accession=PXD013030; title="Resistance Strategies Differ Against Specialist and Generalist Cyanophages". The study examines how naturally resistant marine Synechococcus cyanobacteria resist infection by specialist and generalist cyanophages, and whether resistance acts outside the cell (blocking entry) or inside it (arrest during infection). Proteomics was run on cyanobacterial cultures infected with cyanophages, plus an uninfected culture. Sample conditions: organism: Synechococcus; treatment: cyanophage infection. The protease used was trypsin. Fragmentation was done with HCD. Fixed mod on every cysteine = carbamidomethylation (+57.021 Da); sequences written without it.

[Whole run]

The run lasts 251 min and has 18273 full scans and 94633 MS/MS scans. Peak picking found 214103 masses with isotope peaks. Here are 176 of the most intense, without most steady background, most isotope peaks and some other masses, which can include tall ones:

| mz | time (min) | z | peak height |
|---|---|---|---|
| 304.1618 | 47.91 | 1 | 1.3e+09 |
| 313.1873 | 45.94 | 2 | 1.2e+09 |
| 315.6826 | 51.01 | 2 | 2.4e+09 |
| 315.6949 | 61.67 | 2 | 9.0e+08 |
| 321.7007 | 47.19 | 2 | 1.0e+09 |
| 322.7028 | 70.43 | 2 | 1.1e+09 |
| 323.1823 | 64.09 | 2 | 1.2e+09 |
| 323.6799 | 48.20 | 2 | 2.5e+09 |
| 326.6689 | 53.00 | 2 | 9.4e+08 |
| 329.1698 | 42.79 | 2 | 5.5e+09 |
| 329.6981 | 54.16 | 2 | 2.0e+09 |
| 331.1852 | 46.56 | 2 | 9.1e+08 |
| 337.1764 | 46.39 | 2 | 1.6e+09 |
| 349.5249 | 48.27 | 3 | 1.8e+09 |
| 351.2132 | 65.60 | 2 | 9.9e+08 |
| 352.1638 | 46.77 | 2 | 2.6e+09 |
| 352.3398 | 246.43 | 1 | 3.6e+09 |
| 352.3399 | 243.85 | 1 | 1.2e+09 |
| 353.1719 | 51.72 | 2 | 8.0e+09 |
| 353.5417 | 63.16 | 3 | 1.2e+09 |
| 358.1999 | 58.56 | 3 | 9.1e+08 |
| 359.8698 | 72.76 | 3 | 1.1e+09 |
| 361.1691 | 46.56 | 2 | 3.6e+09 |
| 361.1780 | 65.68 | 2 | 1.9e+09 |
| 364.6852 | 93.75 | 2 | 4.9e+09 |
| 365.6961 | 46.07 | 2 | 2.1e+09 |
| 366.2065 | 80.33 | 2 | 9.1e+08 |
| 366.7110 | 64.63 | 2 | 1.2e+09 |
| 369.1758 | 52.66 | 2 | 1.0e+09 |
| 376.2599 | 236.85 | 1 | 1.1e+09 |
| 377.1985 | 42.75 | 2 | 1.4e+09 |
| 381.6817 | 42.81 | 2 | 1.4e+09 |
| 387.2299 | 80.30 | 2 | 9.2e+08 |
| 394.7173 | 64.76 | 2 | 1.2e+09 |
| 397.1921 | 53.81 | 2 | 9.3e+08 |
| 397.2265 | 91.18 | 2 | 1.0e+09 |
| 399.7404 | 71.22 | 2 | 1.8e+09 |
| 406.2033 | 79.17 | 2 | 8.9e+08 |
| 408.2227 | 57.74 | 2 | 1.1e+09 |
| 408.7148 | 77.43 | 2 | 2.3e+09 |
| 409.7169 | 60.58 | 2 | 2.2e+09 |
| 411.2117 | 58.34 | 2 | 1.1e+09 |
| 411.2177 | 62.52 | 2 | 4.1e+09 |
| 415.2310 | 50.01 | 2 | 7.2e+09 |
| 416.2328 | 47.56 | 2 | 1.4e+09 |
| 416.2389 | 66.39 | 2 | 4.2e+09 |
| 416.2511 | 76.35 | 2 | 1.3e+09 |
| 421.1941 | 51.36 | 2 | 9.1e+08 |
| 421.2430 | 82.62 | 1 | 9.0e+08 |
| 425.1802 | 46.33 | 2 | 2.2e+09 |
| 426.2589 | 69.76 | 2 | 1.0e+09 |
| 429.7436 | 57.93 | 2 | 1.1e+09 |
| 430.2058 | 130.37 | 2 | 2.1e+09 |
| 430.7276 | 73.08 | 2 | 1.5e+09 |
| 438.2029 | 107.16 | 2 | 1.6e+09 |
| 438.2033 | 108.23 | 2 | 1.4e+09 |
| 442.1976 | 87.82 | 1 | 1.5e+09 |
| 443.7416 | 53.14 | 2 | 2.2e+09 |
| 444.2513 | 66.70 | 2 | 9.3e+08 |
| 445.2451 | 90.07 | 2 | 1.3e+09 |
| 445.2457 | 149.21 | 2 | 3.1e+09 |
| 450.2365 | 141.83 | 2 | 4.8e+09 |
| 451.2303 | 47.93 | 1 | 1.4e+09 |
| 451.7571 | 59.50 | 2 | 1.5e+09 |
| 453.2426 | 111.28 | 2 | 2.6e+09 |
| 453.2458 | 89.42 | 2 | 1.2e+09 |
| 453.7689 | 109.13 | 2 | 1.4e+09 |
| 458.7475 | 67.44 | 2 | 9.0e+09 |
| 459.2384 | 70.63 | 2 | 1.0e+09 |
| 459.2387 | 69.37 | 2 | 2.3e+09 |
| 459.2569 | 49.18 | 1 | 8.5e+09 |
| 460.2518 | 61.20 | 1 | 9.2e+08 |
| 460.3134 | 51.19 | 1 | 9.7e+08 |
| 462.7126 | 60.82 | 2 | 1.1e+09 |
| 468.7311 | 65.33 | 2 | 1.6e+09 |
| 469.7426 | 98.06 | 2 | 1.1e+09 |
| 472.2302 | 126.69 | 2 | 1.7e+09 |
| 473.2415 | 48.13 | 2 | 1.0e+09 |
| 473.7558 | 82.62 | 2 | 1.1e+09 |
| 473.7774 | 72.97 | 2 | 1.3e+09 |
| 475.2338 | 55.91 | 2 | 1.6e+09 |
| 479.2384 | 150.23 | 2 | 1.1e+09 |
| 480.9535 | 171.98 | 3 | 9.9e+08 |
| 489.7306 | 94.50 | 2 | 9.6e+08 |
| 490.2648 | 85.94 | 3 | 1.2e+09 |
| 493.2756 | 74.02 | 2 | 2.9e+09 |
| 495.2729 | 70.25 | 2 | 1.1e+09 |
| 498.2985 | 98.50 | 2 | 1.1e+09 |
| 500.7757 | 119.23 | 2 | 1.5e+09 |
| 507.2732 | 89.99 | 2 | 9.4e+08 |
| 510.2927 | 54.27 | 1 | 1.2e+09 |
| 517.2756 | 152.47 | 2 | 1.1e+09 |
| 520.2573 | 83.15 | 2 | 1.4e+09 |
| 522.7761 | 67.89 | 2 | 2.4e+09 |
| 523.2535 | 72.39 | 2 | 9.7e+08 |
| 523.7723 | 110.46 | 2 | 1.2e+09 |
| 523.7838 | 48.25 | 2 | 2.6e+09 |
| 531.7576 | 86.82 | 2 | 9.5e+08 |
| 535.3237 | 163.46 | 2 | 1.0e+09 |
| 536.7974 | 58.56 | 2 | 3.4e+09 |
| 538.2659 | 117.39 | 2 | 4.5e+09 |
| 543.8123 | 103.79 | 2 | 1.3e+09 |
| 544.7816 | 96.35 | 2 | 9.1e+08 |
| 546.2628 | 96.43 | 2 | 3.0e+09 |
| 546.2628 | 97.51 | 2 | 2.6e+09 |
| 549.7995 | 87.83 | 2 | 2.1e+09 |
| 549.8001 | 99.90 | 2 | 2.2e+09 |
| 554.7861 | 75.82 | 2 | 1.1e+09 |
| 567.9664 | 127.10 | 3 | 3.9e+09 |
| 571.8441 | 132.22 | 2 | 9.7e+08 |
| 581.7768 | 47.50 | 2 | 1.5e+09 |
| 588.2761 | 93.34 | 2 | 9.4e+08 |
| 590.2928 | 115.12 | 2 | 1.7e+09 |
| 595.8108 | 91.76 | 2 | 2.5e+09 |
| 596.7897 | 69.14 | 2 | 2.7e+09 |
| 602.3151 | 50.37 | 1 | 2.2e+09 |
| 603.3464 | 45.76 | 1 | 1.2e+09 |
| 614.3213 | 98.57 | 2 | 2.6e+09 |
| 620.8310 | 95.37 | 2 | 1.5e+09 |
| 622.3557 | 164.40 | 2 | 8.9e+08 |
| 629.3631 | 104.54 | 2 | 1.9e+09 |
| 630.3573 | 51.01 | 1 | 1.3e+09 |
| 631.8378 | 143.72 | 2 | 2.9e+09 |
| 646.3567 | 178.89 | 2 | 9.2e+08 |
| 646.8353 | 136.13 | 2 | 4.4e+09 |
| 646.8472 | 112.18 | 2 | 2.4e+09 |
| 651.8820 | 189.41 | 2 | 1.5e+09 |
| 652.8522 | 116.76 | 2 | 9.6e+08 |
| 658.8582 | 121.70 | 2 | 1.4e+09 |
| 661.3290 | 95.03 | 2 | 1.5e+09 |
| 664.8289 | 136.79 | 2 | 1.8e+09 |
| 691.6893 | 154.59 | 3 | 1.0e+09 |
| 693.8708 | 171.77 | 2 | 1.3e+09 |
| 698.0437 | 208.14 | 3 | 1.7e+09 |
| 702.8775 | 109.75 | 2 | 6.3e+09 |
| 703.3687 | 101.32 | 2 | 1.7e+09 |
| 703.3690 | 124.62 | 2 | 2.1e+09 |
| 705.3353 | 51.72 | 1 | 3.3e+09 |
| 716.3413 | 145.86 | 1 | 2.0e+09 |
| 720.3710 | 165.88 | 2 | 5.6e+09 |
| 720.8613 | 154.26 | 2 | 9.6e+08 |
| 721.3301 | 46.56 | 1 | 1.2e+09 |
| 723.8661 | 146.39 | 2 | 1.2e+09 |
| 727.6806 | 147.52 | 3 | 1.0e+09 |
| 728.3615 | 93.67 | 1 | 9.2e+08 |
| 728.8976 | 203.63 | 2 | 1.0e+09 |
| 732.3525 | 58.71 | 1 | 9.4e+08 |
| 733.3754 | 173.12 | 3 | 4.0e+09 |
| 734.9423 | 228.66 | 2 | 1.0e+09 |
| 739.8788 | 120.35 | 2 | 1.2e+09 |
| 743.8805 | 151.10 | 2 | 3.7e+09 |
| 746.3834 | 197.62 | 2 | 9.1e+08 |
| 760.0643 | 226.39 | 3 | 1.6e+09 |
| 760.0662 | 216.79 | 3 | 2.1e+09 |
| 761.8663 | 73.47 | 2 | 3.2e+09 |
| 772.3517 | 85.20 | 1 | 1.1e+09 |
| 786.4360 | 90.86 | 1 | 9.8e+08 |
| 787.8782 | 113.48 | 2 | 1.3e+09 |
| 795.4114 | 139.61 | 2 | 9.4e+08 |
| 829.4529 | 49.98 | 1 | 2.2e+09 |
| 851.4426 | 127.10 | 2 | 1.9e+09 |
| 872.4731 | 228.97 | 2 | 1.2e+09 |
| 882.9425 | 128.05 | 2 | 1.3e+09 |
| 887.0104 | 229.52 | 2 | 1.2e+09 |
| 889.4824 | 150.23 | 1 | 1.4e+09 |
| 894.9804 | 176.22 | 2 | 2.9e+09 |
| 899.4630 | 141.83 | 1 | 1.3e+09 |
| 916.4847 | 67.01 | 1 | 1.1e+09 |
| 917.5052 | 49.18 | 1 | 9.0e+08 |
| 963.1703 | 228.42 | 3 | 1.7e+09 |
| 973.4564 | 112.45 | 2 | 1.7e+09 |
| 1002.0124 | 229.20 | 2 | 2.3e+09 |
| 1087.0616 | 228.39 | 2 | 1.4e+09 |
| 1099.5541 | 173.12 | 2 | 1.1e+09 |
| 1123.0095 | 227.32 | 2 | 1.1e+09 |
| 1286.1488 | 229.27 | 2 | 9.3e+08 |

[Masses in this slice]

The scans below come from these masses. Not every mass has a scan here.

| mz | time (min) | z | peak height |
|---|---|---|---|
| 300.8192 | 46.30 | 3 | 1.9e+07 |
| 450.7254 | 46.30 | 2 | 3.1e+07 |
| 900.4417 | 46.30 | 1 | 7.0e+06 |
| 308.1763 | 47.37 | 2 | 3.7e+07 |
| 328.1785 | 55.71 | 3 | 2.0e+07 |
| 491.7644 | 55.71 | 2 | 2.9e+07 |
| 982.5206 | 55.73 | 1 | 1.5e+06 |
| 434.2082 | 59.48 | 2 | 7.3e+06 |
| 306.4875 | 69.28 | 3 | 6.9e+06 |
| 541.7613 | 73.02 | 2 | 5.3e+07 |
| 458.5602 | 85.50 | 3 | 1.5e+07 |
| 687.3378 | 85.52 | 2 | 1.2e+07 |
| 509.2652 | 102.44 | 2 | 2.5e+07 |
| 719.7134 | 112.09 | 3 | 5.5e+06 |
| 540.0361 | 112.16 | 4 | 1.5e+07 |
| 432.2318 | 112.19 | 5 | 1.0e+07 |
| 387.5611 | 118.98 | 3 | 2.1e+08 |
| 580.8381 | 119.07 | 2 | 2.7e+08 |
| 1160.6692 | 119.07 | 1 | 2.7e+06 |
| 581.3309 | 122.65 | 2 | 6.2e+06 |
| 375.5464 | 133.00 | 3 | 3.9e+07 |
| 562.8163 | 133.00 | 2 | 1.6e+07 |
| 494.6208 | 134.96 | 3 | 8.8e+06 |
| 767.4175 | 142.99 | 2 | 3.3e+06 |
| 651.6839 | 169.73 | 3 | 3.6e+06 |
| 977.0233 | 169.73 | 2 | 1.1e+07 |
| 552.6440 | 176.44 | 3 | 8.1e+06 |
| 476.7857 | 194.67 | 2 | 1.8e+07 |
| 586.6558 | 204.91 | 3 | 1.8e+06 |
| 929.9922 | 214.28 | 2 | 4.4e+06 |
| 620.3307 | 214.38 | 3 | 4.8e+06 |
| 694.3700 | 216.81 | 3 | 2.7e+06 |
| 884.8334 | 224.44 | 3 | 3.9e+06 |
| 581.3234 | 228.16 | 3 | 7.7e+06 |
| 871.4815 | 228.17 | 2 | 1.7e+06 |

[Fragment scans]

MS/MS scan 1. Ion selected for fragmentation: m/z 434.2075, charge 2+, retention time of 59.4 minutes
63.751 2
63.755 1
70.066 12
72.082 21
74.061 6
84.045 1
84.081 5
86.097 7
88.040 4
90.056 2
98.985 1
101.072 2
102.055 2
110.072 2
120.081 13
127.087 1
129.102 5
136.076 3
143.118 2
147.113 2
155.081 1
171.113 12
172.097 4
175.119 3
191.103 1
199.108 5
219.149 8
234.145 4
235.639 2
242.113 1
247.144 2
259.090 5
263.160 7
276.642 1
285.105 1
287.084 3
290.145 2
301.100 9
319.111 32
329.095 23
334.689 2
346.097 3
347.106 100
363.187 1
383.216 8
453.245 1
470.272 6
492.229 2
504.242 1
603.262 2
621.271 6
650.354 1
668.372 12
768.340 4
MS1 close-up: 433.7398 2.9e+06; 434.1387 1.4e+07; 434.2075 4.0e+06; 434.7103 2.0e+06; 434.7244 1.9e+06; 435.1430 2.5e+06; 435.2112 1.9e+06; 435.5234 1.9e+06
Fragment ions:
  72.082 immonium V
  84.045 immonium E-H2O
  84.081 immonium K-NH3
  102.055 immonium E
  120.081 immonium F
  129.102 y1-H2O
  147.113 y1
  219.149 a2
  234.145 y2
  247.144 b2
  363.187 y3
  492.229 y4
  603.262 y5-H2O
  621.271 y5
  768.340 y6
Ranked matches:
- VFEEESK, confident

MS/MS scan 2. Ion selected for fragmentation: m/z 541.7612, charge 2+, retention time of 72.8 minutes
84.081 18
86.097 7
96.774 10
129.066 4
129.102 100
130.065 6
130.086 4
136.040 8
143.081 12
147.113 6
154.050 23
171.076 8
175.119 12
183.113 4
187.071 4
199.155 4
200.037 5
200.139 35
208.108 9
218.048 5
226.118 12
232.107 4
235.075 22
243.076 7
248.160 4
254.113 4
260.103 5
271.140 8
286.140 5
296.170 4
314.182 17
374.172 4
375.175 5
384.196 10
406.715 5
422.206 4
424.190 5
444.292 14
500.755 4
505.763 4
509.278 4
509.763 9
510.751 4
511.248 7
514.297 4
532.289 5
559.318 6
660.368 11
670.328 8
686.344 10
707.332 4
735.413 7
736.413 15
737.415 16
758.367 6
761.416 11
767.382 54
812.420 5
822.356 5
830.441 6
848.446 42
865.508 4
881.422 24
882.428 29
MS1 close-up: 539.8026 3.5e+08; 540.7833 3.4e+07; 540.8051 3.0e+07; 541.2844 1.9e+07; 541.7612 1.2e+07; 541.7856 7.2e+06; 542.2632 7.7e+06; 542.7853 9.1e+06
Fragment ions:
  86.097 immonium L/I
  171.076 b2-CH4SO
  175.119 y1
  235.075 b2
  444.292 y4
  509.763 p-CH4SO^2
  559.318 y5
  660.368 y6
  761.416 y7
  830.441 y8-H2O
  848.446 y8
Ranked matches:
- SM(+15.99)STTDGLVR, confident

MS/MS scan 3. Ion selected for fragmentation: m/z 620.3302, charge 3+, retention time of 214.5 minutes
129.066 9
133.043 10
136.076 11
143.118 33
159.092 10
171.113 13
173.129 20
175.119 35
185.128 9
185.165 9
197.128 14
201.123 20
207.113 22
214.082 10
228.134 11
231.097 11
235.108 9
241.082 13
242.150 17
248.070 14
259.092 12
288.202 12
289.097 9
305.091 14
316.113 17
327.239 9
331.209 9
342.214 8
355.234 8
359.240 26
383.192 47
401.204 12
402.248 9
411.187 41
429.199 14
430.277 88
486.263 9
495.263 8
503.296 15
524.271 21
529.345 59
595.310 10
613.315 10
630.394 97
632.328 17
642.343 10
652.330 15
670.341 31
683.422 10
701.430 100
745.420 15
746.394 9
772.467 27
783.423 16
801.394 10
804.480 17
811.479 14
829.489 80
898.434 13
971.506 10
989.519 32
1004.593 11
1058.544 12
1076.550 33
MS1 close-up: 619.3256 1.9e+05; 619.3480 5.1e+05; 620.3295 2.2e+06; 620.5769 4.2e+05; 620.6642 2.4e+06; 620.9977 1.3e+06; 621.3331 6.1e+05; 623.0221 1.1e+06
Fragment ions:
  129.066 internal AG
  133.043 immonium C(cam)
  143.118 internal GI-CO
  171.113 internal GI
  173.129 internal IS-CO
  175.119 y1
  185.128 internal LA
  201.123 internal IS
  231.097 a2
  241.082 b2-H2O
  242.150 internal LAG
  248.070 internal SC
  259.092 b2
  288.202 y2
  289.097 internal CGA
  305.091 internal SCG
  316.113 b3
  342.214 y3-NH3
  355.234 internal GILA
  359.240 y3
  401.204 a4
  411.187 b4-H2O
  429.199 b4
  430.277 y4
  486.263 y10-H2O^2
  495.263 y10^2
  524.271 b5-H2O
  529.345 y5
  613.315 b6
  630.394 y6
  642.343 a7
  652.330 b7-H2O
  670.341 b7
  683.422 y7-H2O
  701.430 y7
  772.467 y8
  783.423 b8
  811.479 y9-H2O
  829.489 y9
  971.506 y10-H2O
  989.519 y10
  1058.544 y11-H2O
  1076.550 y11
Ranked matches:
- EEGILAGISCGAATVAALR, confident

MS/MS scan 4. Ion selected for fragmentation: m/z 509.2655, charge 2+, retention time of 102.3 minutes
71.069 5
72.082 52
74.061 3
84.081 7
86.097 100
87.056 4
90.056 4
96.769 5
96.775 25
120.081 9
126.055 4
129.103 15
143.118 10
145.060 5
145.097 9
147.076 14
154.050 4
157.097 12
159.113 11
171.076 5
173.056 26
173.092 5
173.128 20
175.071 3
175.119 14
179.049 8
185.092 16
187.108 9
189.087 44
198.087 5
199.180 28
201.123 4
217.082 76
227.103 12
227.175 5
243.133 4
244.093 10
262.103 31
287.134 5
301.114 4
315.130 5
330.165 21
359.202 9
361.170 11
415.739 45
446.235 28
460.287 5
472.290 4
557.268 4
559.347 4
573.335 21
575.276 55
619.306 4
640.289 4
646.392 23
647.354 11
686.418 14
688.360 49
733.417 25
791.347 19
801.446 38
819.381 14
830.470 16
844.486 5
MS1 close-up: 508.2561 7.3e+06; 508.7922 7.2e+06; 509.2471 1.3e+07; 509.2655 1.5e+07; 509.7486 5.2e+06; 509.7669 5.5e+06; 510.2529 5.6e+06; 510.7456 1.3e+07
Fragment ions:
  86.097 immonium L/I
  175.119 y1
  189.087 a2
  217.082 b2
  287.134 y2-NH3
  330.165 b3
  557.268 y5-H2O
  575.276 y5
  688.360 y6
  801.446 y7
Ranked matches:
- ESLIAEAER, possible

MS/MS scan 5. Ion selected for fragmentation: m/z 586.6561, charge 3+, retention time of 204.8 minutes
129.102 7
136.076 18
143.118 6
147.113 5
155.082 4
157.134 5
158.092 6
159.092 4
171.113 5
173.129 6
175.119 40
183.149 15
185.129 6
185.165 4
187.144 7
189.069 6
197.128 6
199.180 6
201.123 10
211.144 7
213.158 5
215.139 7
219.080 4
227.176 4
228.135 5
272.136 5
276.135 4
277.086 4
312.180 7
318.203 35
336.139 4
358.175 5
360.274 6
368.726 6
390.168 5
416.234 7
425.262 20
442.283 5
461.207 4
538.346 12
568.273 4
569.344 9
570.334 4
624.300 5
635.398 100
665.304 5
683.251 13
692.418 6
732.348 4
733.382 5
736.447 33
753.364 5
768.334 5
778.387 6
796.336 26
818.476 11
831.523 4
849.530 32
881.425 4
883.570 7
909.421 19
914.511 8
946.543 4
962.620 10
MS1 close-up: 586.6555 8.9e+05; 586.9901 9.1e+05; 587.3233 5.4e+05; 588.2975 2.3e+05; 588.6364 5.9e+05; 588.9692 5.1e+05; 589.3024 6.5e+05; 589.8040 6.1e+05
Fragment ions:
  158.092 y1-NH3
  175.119 y1
  183.149 internal PI-CO
  187.144 internal LT-CO
  189.069 b2
  197.128 internal LT-H2O
  199.180 internal LI-CO
  211.144 internal PI
  215.139 internal LT
  219.080 internal AM(+15.99)
  227.176 internal LI
  276.135 internal GFA
  277.086 internal M(+15.99)E
  312.180 y2
  318.203 y5^2
  336.139 b3
  368.726 y6^2
  390.168 internal M(+15.99)EL
  425.262 y3
  461.207 internal AM(+15.99)EL
  538.346 y4
  635.398 y5
  683.251 b6
  736.447 y6
  796.336 b7
  831.523 y7-H2O
  849.530 y7
  881.425 a8
  909.421 b8
  962.620 y8
Ranked matches:
- MGFAM(+15.99)ELILTPIIHR, confident

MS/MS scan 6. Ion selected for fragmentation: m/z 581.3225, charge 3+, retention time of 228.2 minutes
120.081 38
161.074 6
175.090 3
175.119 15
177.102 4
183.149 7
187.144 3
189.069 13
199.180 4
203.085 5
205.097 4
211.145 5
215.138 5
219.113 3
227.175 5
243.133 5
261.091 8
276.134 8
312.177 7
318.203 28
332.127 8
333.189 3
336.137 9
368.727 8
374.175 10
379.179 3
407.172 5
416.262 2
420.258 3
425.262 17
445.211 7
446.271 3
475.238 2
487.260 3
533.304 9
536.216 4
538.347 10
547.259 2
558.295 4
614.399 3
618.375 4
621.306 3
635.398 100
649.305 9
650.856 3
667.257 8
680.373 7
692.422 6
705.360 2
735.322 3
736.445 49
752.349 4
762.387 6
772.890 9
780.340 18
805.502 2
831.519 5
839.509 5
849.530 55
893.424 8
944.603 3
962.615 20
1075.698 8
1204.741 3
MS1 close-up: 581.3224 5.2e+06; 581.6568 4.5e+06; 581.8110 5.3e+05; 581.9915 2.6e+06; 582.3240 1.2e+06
Against scan 5, the neutral mass is about 16.00 Da lighter. Recurring here: that scan's y3, y4, y5, y5^2, y6, y6^2, y7 and y8. Moved by the same mass: scan 5's b6 to 667.257, b7 to 780.340, b8 to 893.424.
Fragment ions:
  120.081 immonium F
  161.074 a2
  175.090 internal AM-CO
  175.119 y1
  177.102 internal GF-CO
  183.149 internal PI-CO
  187.144 internal LT-CO
  189.069 b2
  199.180 internal LI-CO
  203.085 internal AM
  205.097 internal GF
  211.145 internal PI
  215.138 internal LT
  219.113 internal FA
  227.175 internal LI
  243.133 internal EL
  261.091 internal ME
  276.134 internal GFA
  312.177 y2
  318.203 y5^2
  332.127 internal AME
  336.137 b3
  368.727 y6^2
  374.175 internal MEL
  379.179 a4
  407.172 b4
  416.262 y7-H2O^2
  425.262 y3
  445.211 internal AMEL
  487.260 internal MELI
  538.347 y4
  618.375 y5-NH3
  635.398 y5
  667.257 b6
  736.445 y6
  752.349 a7
  780.340 b7
  831.519 y7-H2O
  849.530 y7
  893.424 b8
  944.603 y8-H2O
  962.615 y8
  1075.698 y9
  1204.741 y10
Ranked matches:
- MGFAMELILTPIIHR, confident

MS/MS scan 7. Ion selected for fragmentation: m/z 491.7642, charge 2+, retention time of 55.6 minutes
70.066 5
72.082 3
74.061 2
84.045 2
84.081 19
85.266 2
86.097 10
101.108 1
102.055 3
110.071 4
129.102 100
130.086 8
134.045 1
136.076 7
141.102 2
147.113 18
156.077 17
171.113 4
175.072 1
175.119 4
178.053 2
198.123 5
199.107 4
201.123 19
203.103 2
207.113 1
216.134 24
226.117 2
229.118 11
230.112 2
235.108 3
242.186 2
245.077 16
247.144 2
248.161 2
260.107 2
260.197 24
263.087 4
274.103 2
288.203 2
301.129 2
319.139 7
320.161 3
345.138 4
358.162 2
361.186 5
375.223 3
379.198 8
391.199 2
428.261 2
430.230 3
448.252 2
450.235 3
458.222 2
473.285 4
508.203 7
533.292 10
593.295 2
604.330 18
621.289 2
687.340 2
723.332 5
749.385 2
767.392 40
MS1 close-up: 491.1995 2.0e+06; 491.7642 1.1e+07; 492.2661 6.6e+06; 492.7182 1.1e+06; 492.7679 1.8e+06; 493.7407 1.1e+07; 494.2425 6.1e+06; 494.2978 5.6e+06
Fragment ions:
  74.061 immonium T
  84.081 immonium K-NH3
  86.097 immonium L/I
  101.108 immonium K
  129.102 y1-H2O
  130.086 y1-NH3
  136.076 immonium Y
  147.113 y1
  198.123 b2-H2O
  199.107 b2-NH3
  201.123 internal DI-CO
  207.113 internal YA-CO
  216.134 b2
  229.118 internal DI
  230.112 internal AGT
  235.108 internal YA
  242.186 y2-H2O
  260.197 y2
  274.103 internal GTD
  345.138 internal AGTD
  361.186 b3-H2O
  375.223 y3
  379.198 b3
  448.252 y8^2
  450.235 b4
  533.292 y5
  604.330 y6
  723.332 b7
  749.385 y7-H2O
  767.392 y7
Ranked matches:
- SKYAGTDIK, confident

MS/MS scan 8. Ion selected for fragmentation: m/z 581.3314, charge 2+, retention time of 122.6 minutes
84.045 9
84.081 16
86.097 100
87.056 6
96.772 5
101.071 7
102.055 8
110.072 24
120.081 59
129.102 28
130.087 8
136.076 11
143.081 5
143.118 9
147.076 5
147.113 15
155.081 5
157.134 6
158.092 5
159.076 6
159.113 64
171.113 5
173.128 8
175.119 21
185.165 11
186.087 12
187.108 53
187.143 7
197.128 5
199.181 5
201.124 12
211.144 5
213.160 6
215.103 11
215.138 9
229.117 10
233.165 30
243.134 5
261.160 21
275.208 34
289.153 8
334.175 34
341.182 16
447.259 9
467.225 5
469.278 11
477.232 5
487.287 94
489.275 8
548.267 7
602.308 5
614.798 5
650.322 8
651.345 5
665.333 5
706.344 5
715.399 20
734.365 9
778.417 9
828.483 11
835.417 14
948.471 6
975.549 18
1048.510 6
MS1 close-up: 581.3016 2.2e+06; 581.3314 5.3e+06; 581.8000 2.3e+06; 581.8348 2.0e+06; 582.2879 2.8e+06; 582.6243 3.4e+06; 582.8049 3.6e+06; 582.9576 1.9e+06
Fragment ions:
  84.081 immonium K-NH3
  86.097 immonium L/I
  120.081 immonium F
  129.102 y1-H2O
  130.087 y1-NH3
  147.113 y1
  159.113 a2
  187.108 b2
  201.124 internal ID-CO
  229.117 internal ID
  233.165 internal FI-CO
  261.160 internal FI
  275.208 y2
  334.175 b3
  341.182 internal PN(+0.98)K
  447.259 b4
  469.278 y4-H2O
  487.287 y4
  602.308 y5
  715.399 y6
  828.483 y7
  975.549 y8
Ranked matches:
- SVFIIDPN(+0.98)KK, confident

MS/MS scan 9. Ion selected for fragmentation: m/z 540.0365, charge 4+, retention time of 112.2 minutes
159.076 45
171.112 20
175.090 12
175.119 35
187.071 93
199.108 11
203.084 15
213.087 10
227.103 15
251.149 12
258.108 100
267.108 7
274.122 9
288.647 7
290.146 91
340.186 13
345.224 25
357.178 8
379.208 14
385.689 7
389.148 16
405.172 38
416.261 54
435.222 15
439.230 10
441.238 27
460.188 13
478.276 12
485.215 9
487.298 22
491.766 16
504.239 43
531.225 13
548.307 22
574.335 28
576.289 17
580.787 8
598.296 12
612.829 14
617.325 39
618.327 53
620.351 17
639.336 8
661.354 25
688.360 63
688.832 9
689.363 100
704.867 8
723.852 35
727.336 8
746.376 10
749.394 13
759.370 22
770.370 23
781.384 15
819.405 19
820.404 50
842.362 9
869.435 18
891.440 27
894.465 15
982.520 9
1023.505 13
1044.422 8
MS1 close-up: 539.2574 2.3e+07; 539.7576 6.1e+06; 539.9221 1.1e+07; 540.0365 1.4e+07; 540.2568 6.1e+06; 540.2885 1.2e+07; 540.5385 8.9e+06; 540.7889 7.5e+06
Fragment ions:
  175.119 y1
  251.149 b2
  288.647 y4^2
  340.186 internal PEL
  357.178 y5^2
  379.208 internal HAVA
  385.689 y6^2
  435.222 y7^2
  439.230 y3
  441.238 y11^3
  491.766 y8^2
  548.307 y9^2
  576.289 y4
  612.829 y10^2
  620.351 b6
  661.354 y11^2
  704.867 y12^2
  749.394 b7
  770.370 y6
  819.405 b8-NH3
  869.435 y7
  982.520 y8
Ranked matches:
- IHAVAQESPELLVGHHYTR, confident

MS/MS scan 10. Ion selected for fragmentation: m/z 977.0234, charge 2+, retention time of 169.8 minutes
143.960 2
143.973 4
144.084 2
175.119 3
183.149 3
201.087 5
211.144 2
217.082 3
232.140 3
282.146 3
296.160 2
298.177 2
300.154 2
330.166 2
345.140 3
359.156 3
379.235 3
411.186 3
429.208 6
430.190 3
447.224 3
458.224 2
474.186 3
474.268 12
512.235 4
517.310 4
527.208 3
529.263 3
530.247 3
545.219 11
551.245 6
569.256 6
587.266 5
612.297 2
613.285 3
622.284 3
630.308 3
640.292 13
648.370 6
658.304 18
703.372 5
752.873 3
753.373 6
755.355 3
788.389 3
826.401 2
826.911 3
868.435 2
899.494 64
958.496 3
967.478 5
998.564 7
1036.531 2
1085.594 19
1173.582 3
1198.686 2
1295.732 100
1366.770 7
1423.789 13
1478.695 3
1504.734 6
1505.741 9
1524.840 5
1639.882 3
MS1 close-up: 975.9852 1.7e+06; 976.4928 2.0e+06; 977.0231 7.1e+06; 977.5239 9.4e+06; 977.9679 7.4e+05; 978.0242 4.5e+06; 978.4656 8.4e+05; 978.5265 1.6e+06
Fragment ions:
  175.119 y1
  183.149 internal PI-CO
  201.087 internal EA
  211.144 internal PI
  217.082 internal DT
  232.140 y2
  296.160 b3-H2O
  298.177 internal PIS
  300.154 internal IAD
  345.140 internal ADTG
  359.156 internal GEAT
  411.186 b4-H2O
  512.235 b5-H2O
  517.310 y5
  530.247 b5
  569.256 b6-H2O
  587.266 b6
  630.308 a7
  640.292 b7-H2O
  648.370 y13^2
  658.304 b7
  703.372 y7
  755.355 b8
  868.435 b9
  899.494 y9
  998.564 y10
  1036.531 b11-H2O
  1085.594 y11
  1198.686 y12
  1295.732 y13
  1366.770 y14
  1423.789 y15
  1524.840 y16
Ranked matches:
- EIADTGAPISVPVGEATLGR, confident

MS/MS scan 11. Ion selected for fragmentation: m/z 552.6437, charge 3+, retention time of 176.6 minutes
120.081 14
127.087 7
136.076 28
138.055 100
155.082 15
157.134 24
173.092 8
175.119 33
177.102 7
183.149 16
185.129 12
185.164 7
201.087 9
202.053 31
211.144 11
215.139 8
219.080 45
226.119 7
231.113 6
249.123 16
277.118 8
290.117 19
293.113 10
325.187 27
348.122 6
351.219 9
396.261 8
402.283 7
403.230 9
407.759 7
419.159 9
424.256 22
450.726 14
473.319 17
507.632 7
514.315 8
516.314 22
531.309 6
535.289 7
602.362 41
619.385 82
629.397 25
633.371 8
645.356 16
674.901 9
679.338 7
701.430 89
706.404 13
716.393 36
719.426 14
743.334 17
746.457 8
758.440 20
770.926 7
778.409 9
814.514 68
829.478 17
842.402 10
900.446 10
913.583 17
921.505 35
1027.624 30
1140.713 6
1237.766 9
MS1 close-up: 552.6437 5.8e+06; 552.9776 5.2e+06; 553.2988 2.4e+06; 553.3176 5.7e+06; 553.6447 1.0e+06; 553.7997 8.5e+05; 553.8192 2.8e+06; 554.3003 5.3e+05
Fragment ions:
  155.082 b2-CH4SO
  173.092 internal AE-CO
  175.119 y1
  183.149 internal PL-CO
  201.087 internal AE
  211.144 internal PL
  219.080 b2
  226.119 b3-CH4SO
  290.117 b3
  325.187 internal PLN
  348.122 internal M(+15.99)AE
  351.219 y6^2
  402.283 y3
  407.759 y7^2
  419.159 b4
  424.256 internal PLNV
  473.319 y4
  514.315 y9^2
  531.309 p-CH4SO^3
  602.362 y5
  619.385 y11^2
  674.901 y12-H2O^2
  679.338 b7-CH4SO
  701.430 y6
  719.426 y13^2
  743.334 b7
  778.409 b8-CH4SO
  814.514 y7
  842.402 b8
  913.583 y8
  1027.624 y9
  1140.713 y10
  1237.766 y11
Ranked matches:
- AM(+15.99)AEPLNVIVEAVKR, confident

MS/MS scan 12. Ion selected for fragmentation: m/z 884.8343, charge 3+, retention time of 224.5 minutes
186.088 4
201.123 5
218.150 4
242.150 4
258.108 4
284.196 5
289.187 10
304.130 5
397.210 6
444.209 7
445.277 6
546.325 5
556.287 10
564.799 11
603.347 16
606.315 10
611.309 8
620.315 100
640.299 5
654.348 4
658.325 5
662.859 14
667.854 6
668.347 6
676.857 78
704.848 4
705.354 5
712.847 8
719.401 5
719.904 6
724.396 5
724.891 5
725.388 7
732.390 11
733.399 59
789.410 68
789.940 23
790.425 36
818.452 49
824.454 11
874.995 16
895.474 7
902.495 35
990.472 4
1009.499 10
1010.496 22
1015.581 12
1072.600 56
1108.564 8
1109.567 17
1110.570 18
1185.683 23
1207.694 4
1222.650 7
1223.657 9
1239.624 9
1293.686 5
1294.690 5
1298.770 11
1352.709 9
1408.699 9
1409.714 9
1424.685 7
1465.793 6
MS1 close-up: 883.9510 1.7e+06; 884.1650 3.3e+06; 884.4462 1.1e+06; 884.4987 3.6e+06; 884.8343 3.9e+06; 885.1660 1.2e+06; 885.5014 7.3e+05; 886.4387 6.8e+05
Fragment ions:
  201.123 y2-NH3
  218.150 y2
  242.150 internal QI
  258.108 internal EQ
  284.196 internal LLG
  289.187 y3
  445.277 y5
  546.325 y6
  556.287 b10^2
  603.347 y7
  611.309 b11-H2O^2
  620.315 b11^2
  667.854 b12-H2O^2
  668.347 b12-NH3^2
  676.857 b12^2
  724.396 b13-H2O^2
  724.891 b13-NH3^2
  725.388 b6
  732.390 y8
  733.399 b13^2
  789.410 y9
  789.940 b14^2
  818.452 b15^2
  824.454 b7
  874.995 b16^2
  902.495 y10
  1015.581 y11
  1072.600 y12
  1185.683 y13
  1239.624 b11
  1298.770 y14
  1352.709 b12
  1465.793 b13
Ranked matches:
- RLGHNFVGTEQILLGLIGEGTGVAAK at M+2, confident

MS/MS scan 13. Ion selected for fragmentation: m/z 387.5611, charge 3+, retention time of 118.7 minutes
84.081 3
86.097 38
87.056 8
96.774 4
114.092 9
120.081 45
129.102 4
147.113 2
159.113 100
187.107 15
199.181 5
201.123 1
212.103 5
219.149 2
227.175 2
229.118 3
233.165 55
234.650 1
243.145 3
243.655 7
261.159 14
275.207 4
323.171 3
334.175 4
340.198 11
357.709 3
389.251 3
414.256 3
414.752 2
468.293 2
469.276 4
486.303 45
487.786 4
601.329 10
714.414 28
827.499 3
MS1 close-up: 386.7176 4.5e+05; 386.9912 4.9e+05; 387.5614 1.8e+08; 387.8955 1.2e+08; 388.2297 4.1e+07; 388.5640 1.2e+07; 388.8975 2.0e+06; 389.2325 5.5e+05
Relative to scan 8, the neutral mass is about 0.99 Da lighter. Shared peaks include that scan's b2, b3, y1 and y2. Shifted by that mass: that scan's y4 to 486.303, y5 to 601.329, y6 to 714.414, y7 to 827.499.
Fragment ions:
  84.081 immonium K-NH3
  86.097 immonium L/I
  87.056 immonium N
  120.081 immonium F
  129.102 y1-H2O
  147.113 y1
  159.113 a2
  187.107 b2
  199.181 internal II-CO
  201.123 internal ID-CO
  212.103 internal PN
  227.175 internal II
  229.118 internal ID
  233.165 internal FI-CO
  243.145 internal NK
  243.655 y4^2
  261.159 internal FI
  275.207 y2
  334.175 b3
  340.198 internal PNK
  357.709 y6^2
  389.251 y3
  414.256 y7^2
  468.293 y4-H2O
  469.276 y4-NH3
  486.303 y4
  487.786 y8^2
  601.329 y5
  714.414 y6
  827.499 y7
Ranked matches:
- SVFIIDPNKK, confident

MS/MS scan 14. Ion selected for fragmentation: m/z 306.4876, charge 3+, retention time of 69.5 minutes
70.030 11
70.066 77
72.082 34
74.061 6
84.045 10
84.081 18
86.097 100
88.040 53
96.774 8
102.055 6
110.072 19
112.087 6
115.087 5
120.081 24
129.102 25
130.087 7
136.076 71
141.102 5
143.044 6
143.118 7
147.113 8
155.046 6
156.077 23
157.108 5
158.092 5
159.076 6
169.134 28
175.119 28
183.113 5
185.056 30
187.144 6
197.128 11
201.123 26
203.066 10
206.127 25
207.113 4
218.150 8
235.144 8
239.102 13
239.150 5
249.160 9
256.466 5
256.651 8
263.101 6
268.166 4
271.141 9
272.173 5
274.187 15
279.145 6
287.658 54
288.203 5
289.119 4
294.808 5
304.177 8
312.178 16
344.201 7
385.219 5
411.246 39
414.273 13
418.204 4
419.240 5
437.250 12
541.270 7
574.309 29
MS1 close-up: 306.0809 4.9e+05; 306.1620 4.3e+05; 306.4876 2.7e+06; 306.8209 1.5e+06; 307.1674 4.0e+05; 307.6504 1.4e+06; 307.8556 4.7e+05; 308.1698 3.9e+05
Fragment ions:
  72.082 immonium V
  86.097 immonium L/I
  88.040 a1
  110.072 immonium H
  112.087 immonium R-NH3
  136.076 immonium Y
  156.077 y1
  203.066 a2
  206.127 y3^2
  279.145 y4-NH3^2
  287.658 y4^2
  312.178 y2
  344.201 y5^2
  411.246 y3
  419.240 internal YVR
  574.309 y4
Ranked matches:
- DDLYVRH, confident

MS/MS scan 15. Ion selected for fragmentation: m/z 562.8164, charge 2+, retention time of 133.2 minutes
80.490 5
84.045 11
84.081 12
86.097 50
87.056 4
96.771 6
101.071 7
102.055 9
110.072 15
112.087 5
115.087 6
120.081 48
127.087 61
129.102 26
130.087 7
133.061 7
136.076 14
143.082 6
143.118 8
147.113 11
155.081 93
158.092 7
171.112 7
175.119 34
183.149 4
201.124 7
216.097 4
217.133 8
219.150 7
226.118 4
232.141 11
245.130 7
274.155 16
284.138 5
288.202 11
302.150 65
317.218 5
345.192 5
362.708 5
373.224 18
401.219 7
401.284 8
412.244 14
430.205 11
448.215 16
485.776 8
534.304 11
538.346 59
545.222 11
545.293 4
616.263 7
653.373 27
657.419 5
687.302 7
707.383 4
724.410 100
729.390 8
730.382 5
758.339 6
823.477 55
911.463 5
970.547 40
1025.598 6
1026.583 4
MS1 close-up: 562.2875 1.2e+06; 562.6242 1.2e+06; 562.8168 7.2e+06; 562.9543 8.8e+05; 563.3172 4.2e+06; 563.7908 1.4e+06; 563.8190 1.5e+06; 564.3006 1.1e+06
Fragment ions:
  86.097 immonium L/I
  110.072 immonium H
  112.087 immonium R-NH3
  120.081 immonium F
  127.087 a2
  143.118 internal VA-CO
  155.081 b2
  158.092 y1-NH3
  171.112 internal VA
  175.119 y1
  217.133 internal PF-CO
  245.130 internal PF
  274.155 a3
  284.138 b3-H2O
  288.202 y2
  302.150 b3
  362.708 y6^2
  373.224 a4
  401.219 b4
  401.284 y3
  412.244 y7^2
  485.776 y8^2
  534.304 y9^2
  538.346 y4
  653.373 y5
  707.383 y6-NH3
  724.410 y6
  823.477 y7
  970.547 y8
Ranked matches:
- GPFVADHLLR, confident

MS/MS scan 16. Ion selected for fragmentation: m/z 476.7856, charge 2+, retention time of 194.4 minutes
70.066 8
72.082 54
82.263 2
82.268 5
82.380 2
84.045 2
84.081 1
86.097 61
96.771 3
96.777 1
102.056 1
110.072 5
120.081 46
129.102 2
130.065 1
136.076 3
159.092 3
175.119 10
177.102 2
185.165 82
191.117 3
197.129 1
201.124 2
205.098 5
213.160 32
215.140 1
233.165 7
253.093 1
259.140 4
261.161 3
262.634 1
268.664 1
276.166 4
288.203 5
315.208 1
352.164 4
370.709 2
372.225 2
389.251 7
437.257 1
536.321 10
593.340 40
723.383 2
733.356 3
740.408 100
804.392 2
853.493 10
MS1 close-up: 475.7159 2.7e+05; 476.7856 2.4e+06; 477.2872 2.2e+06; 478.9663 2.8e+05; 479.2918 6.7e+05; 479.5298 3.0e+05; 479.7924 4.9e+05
Fragment ions:
  72.082 immonium V
  86.097 immonium L/I
  120.081 immonium F
  175.119 y1
  177.102 internal FG-CO
  185.165 a2
  197.129 internal LT-H2O
  205.098 internal FG
  213.160 b2
  215.140 internal LT
  233.165 internal LF-CO
  259.140 y2-NH3
  261.161 internal LF
  268.664 y4^2
  276.166 y2
  352.164 internal FGF
  370.709 y6^2
  372.225 y3-NH3
  389.251 y3
  536.321 y4
  593.340 y5
  723.383 y6-NH3
  740.408 y6
  853.493 y7
Ranked matches:
- VLFGFLTR, confident

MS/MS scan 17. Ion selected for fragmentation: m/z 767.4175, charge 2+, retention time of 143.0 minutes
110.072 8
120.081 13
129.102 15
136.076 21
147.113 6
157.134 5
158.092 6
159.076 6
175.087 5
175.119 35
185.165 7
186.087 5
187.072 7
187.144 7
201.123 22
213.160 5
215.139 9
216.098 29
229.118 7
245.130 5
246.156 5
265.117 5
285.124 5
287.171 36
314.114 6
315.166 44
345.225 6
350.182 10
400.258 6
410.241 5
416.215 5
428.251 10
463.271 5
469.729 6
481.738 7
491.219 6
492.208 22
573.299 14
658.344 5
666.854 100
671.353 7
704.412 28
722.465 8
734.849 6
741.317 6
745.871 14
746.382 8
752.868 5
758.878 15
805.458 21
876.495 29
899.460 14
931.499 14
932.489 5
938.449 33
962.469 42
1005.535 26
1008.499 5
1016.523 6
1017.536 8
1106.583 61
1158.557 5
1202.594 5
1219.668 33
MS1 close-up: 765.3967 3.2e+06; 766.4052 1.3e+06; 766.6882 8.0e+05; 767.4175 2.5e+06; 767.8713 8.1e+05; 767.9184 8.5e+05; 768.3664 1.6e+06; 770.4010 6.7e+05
Fragment ions:
  136.076 immonium Y
  158.092 y1-NH3
  159.076 b2
  175.119 y1
  216.098 b3
  246.156 y2
  287.171 a4
  315.166 b4
  345.225 y3
  400.258 a5
  410.241 b5-H2O
  428.251 b5
  658.344 b7
  704.412 y6
  805.458 y7
  876.495 y8
  1005.535 y9
  1106.583 y10
  1219.668 y11
Ranked matches:
- TGGVITEATPYVVAR, confident

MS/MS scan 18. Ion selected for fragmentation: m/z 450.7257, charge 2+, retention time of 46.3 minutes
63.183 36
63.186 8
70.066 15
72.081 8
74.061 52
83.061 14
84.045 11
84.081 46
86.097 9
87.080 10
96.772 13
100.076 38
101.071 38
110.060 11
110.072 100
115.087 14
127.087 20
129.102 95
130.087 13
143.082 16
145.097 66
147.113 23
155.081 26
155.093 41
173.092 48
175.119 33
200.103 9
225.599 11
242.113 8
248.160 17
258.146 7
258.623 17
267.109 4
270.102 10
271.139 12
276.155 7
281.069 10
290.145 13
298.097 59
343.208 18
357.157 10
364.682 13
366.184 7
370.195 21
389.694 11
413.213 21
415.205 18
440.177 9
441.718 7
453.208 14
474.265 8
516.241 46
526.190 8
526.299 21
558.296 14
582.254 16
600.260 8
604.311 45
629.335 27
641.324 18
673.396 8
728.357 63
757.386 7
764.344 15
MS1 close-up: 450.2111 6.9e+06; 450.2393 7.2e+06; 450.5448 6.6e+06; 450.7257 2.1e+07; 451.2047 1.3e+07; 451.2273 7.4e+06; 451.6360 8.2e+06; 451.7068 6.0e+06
Fragment ions:
  74.061 immonium T
  84.045 immonium E-H2O
  84.081 immonium K-NH3
  86.097 immonium L/I
  110.072 immonium H
  129.102 y1-H2O
  130.087 y1-NH3
  145.097 a2
  147.113 y1
  155.081 b2-H2O
  173.092 b2
  242.113 b3-H2O
  258.146 y2-H2O
  276.155 y2
  364.682 y6^2
  413.213 y3
  415.205 y7^2
  441.718 p-H2O^2
  453.208 internal SDLH
  526.299 y4
  641.324 y5
  728.357 y6
Ranked matches:
- ATSDLHEK, confident

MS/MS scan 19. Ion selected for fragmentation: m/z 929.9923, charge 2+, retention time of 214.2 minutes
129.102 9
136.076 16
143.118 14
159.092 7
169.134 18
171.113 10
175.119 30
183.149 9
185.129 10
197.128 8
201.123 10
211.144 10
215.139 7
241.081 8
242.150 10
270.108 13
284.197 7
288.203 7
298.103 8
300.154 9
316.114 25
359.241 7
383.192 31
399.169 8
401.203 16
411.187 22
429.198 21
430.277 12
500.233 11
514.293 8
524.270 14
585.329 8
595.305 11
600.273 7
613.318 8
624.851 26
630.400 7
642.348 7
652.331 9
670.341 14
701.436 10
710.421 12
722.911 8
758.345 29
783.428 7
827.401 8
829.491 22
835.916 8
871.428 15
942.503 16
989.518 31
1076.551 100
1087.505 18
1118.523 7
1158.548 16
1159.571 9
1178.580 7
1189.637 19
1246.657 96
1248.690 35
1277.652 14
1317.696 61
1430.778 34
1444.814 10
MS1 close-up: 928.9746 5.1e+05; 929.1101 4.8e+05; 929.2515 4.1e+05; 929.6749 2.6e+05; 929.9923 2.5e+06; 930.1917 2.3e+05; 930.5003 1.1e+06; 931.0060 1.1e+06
The same neutral mass as scan 3, in a different charge state and at about the same time. The peaks in common include scan 3's y1, y2, y3, y4, y7, y9, y10 and y11.
Fragment ions:
  143.118 internal GI-CO
  171.113 internal GI
  175.119 y1
  185.129 internal LA
  201.123 internal IS
  241.081 b2-H2O
  242.150 internal LAG
  284.197 internal GIL
  288.203 y2
  298.103 b3-H2O
  300.154 internal EGI
  316.114 b3
  359.241 y3
  401.203 a4
  411.187 b4-H2O
  429.198 b4
  430.277 y4
  524.270 b5-H2O
  595.305 b6-H2O
  613.318 b6
  642.348 a7
  652.331 b7-H2O
  670.341 b7
  701.436 y7
  783.428 b8
  829.491 y9
  989.518 y10
  1076.551 y11
  1087.505 b11
  1158.548 b12
  1189.637 y12
  1246.657 y13
  1317.696 y14
  1430.778 y15
Ranked matches:
- EEGILAGISCGAATVAALR, confident

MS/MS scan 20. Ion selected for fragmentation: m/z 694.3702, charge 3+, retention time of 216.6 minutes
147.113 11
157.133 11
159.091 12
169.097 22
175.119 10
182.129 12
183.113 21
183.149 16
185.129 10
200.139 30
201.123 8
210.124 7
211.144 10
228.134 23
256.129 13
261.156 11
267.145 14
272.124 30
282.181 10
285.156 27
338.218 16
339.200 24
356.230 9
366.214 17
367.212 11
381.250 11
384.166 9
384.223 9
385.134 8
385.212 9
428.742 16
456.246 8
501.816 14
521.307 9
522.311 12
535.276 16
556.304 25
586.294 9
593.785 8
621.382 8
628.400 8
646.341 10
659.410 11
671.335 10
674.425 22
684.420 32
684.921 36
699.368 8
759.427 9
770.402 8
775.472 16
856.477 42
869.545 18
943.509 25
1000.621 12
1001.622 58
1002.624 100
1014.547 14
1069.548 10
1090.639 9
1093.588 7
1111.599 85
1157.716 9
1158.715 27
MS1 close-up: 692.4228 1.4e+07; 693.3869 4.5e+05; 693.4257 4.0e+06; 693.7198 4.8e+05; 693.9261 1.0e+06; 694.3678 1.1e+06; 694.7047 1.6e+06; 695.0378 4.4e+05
Fragment ions: none
Ranked matches: none found

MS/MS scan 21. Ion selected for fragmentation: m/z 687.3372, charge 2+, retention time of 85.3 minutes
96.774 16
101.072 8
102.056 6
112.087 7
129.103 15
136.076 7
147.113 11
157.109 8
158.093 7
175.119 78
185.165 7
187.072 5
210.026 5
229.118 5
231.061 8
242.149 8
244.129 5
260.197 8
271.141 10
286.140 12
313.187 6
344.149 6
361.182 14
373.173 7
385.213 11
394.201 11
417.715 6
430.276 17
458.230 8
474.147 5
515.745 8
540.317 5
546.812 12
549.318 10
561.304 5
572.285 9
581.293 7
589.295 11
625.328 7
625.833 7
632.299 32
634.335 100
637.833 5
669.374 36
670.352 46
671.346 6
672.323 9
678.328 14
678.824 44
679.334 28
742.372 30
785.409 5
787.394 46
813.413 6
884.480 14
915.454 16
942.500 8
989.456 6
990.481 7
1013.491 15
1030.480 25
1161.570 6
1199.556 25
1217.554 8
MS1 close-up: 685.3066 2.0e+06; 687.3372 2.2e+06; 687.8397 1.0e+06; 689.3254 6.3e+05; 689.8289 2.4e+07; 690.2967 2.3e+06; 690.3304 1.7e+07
Fragment ions:
  102.056 immonium E
  112.087 immonium R-NH3
  157.109 y1-H2O
  158.093 y1-NH3
  175.119 y1
  361.182 y3
  385.213 b3
  632.299 y6
  678.328 p-H2O^2
  678.824 p-NH3^2
  742.372 b6
  785.409 a7
  813.413 b7
  989.456 y9
  1013.491 b9
  1199.556 b11
  1217.554 y11
Ranked matches:
- RVEIEDAAEADR, confident

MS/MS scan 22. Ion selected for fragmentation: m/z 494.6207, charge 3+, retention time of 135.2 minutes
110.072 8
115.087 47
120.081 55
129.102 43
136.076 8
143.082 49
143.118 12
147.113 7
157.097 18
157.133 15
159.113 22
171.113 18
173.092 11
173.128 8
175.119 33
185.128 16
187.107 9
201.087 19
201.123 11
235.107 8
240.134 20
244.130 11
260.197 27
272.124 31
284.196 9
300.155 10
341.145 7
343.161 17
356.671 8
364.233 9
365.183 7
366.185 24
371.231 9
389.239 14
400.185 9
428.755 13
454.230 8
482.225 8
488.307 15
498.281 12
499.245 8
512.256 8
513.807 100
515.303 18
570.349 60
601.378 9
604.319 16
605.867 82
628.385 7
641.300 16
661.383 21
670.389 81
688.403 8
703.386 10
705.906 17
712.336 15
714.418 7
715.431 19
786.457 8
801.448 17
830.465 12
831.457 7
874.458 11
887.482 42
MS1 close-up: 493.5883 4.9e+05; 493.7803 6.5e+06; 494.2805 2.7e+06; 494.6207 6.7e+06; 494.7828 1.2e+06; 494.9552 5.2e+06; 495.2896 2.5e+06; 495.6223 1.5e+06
Fragment ions: none
Ranked matches: none found

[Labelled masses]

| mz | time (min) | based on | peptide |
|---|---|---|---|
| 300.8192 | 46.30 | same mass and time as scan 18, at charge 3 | ATSDLHEK |
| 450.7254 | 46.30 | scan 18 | ATSDLHEK |
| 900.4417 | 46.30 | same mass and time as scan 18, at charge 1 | ATSDLHEK |
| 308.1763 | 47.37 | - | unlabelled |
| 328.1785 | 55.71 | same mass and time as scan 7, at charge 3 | SKYAGTDIK |
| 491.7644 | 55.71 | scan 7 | SKYAGTDIK |
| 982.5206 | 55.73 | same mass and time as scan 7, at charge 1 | SKYAGTDIK |
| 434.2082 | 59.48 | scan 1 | VFEEESK |
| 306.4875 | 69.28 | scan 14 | DDLYVRH |
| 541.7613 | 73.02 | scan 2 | SM(+15.99)STTDGLVR |
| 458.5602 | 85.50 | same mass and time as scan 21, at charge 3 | RVEIEDAAEADR |
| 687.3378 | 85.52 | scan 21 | RVEIEDAAEADR |
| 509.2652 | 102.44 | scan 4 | ESLIAEAER (only a guess) |
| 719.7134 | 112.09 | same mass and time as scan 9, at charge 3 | IHAVAQESPELLVGHHYTR |
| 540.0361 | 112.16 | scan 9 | IHAVAQESPELLVGHHYTR |
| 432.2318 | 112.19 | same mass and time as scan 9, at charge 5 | IHAVAQESPELLVGHHYTR |
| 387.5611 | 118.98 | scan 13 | SVFIIDPNKK |
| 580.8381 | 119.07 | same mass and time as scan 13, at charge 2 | SVFIIDPNKK |
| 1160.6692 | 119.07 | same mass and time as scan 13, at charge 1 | SVFIIDPNKK |
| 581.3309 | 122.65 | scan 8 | SVFIIDPN(+0.98)KK |
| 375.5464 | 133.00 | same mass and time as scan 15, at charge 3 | GPFVADHLLR |
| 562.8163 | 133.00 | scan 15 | GPFVADHLLR |
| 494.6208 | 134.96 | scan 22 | unlabelled |
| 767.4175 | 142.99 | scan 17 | TGGVITEATPYVVAR |
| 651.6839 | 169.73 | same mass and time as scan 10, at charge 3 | EIADTGAPISVPVGEATLGR |
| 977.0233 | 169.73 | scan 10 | EIADTGAPISVPVGEATLGR |
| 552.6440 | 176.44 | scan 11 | AM(+15.99)AEPLNVIVEAVKR |
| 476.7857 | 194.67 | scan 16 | VLFGFLTR |
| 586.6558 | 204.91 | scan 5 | MGFAM(+15.99)ELILTPIIHR |
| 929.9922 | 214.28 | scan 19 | EEGILAGISCGAATVAALR |
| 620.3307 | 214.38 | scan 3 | EEGILAGISCGAATVAALR |
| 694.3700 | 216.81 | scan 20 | unlabelled |
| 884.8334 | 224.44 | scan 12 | RLGHNFVGTEQILLGLIGEGTGVAAK at M+2 |
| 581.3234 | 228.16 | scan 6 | MGFAMELILTPIIHR |
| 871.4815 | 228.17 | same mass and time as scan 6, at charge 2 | MGFAMELILTPIIHR |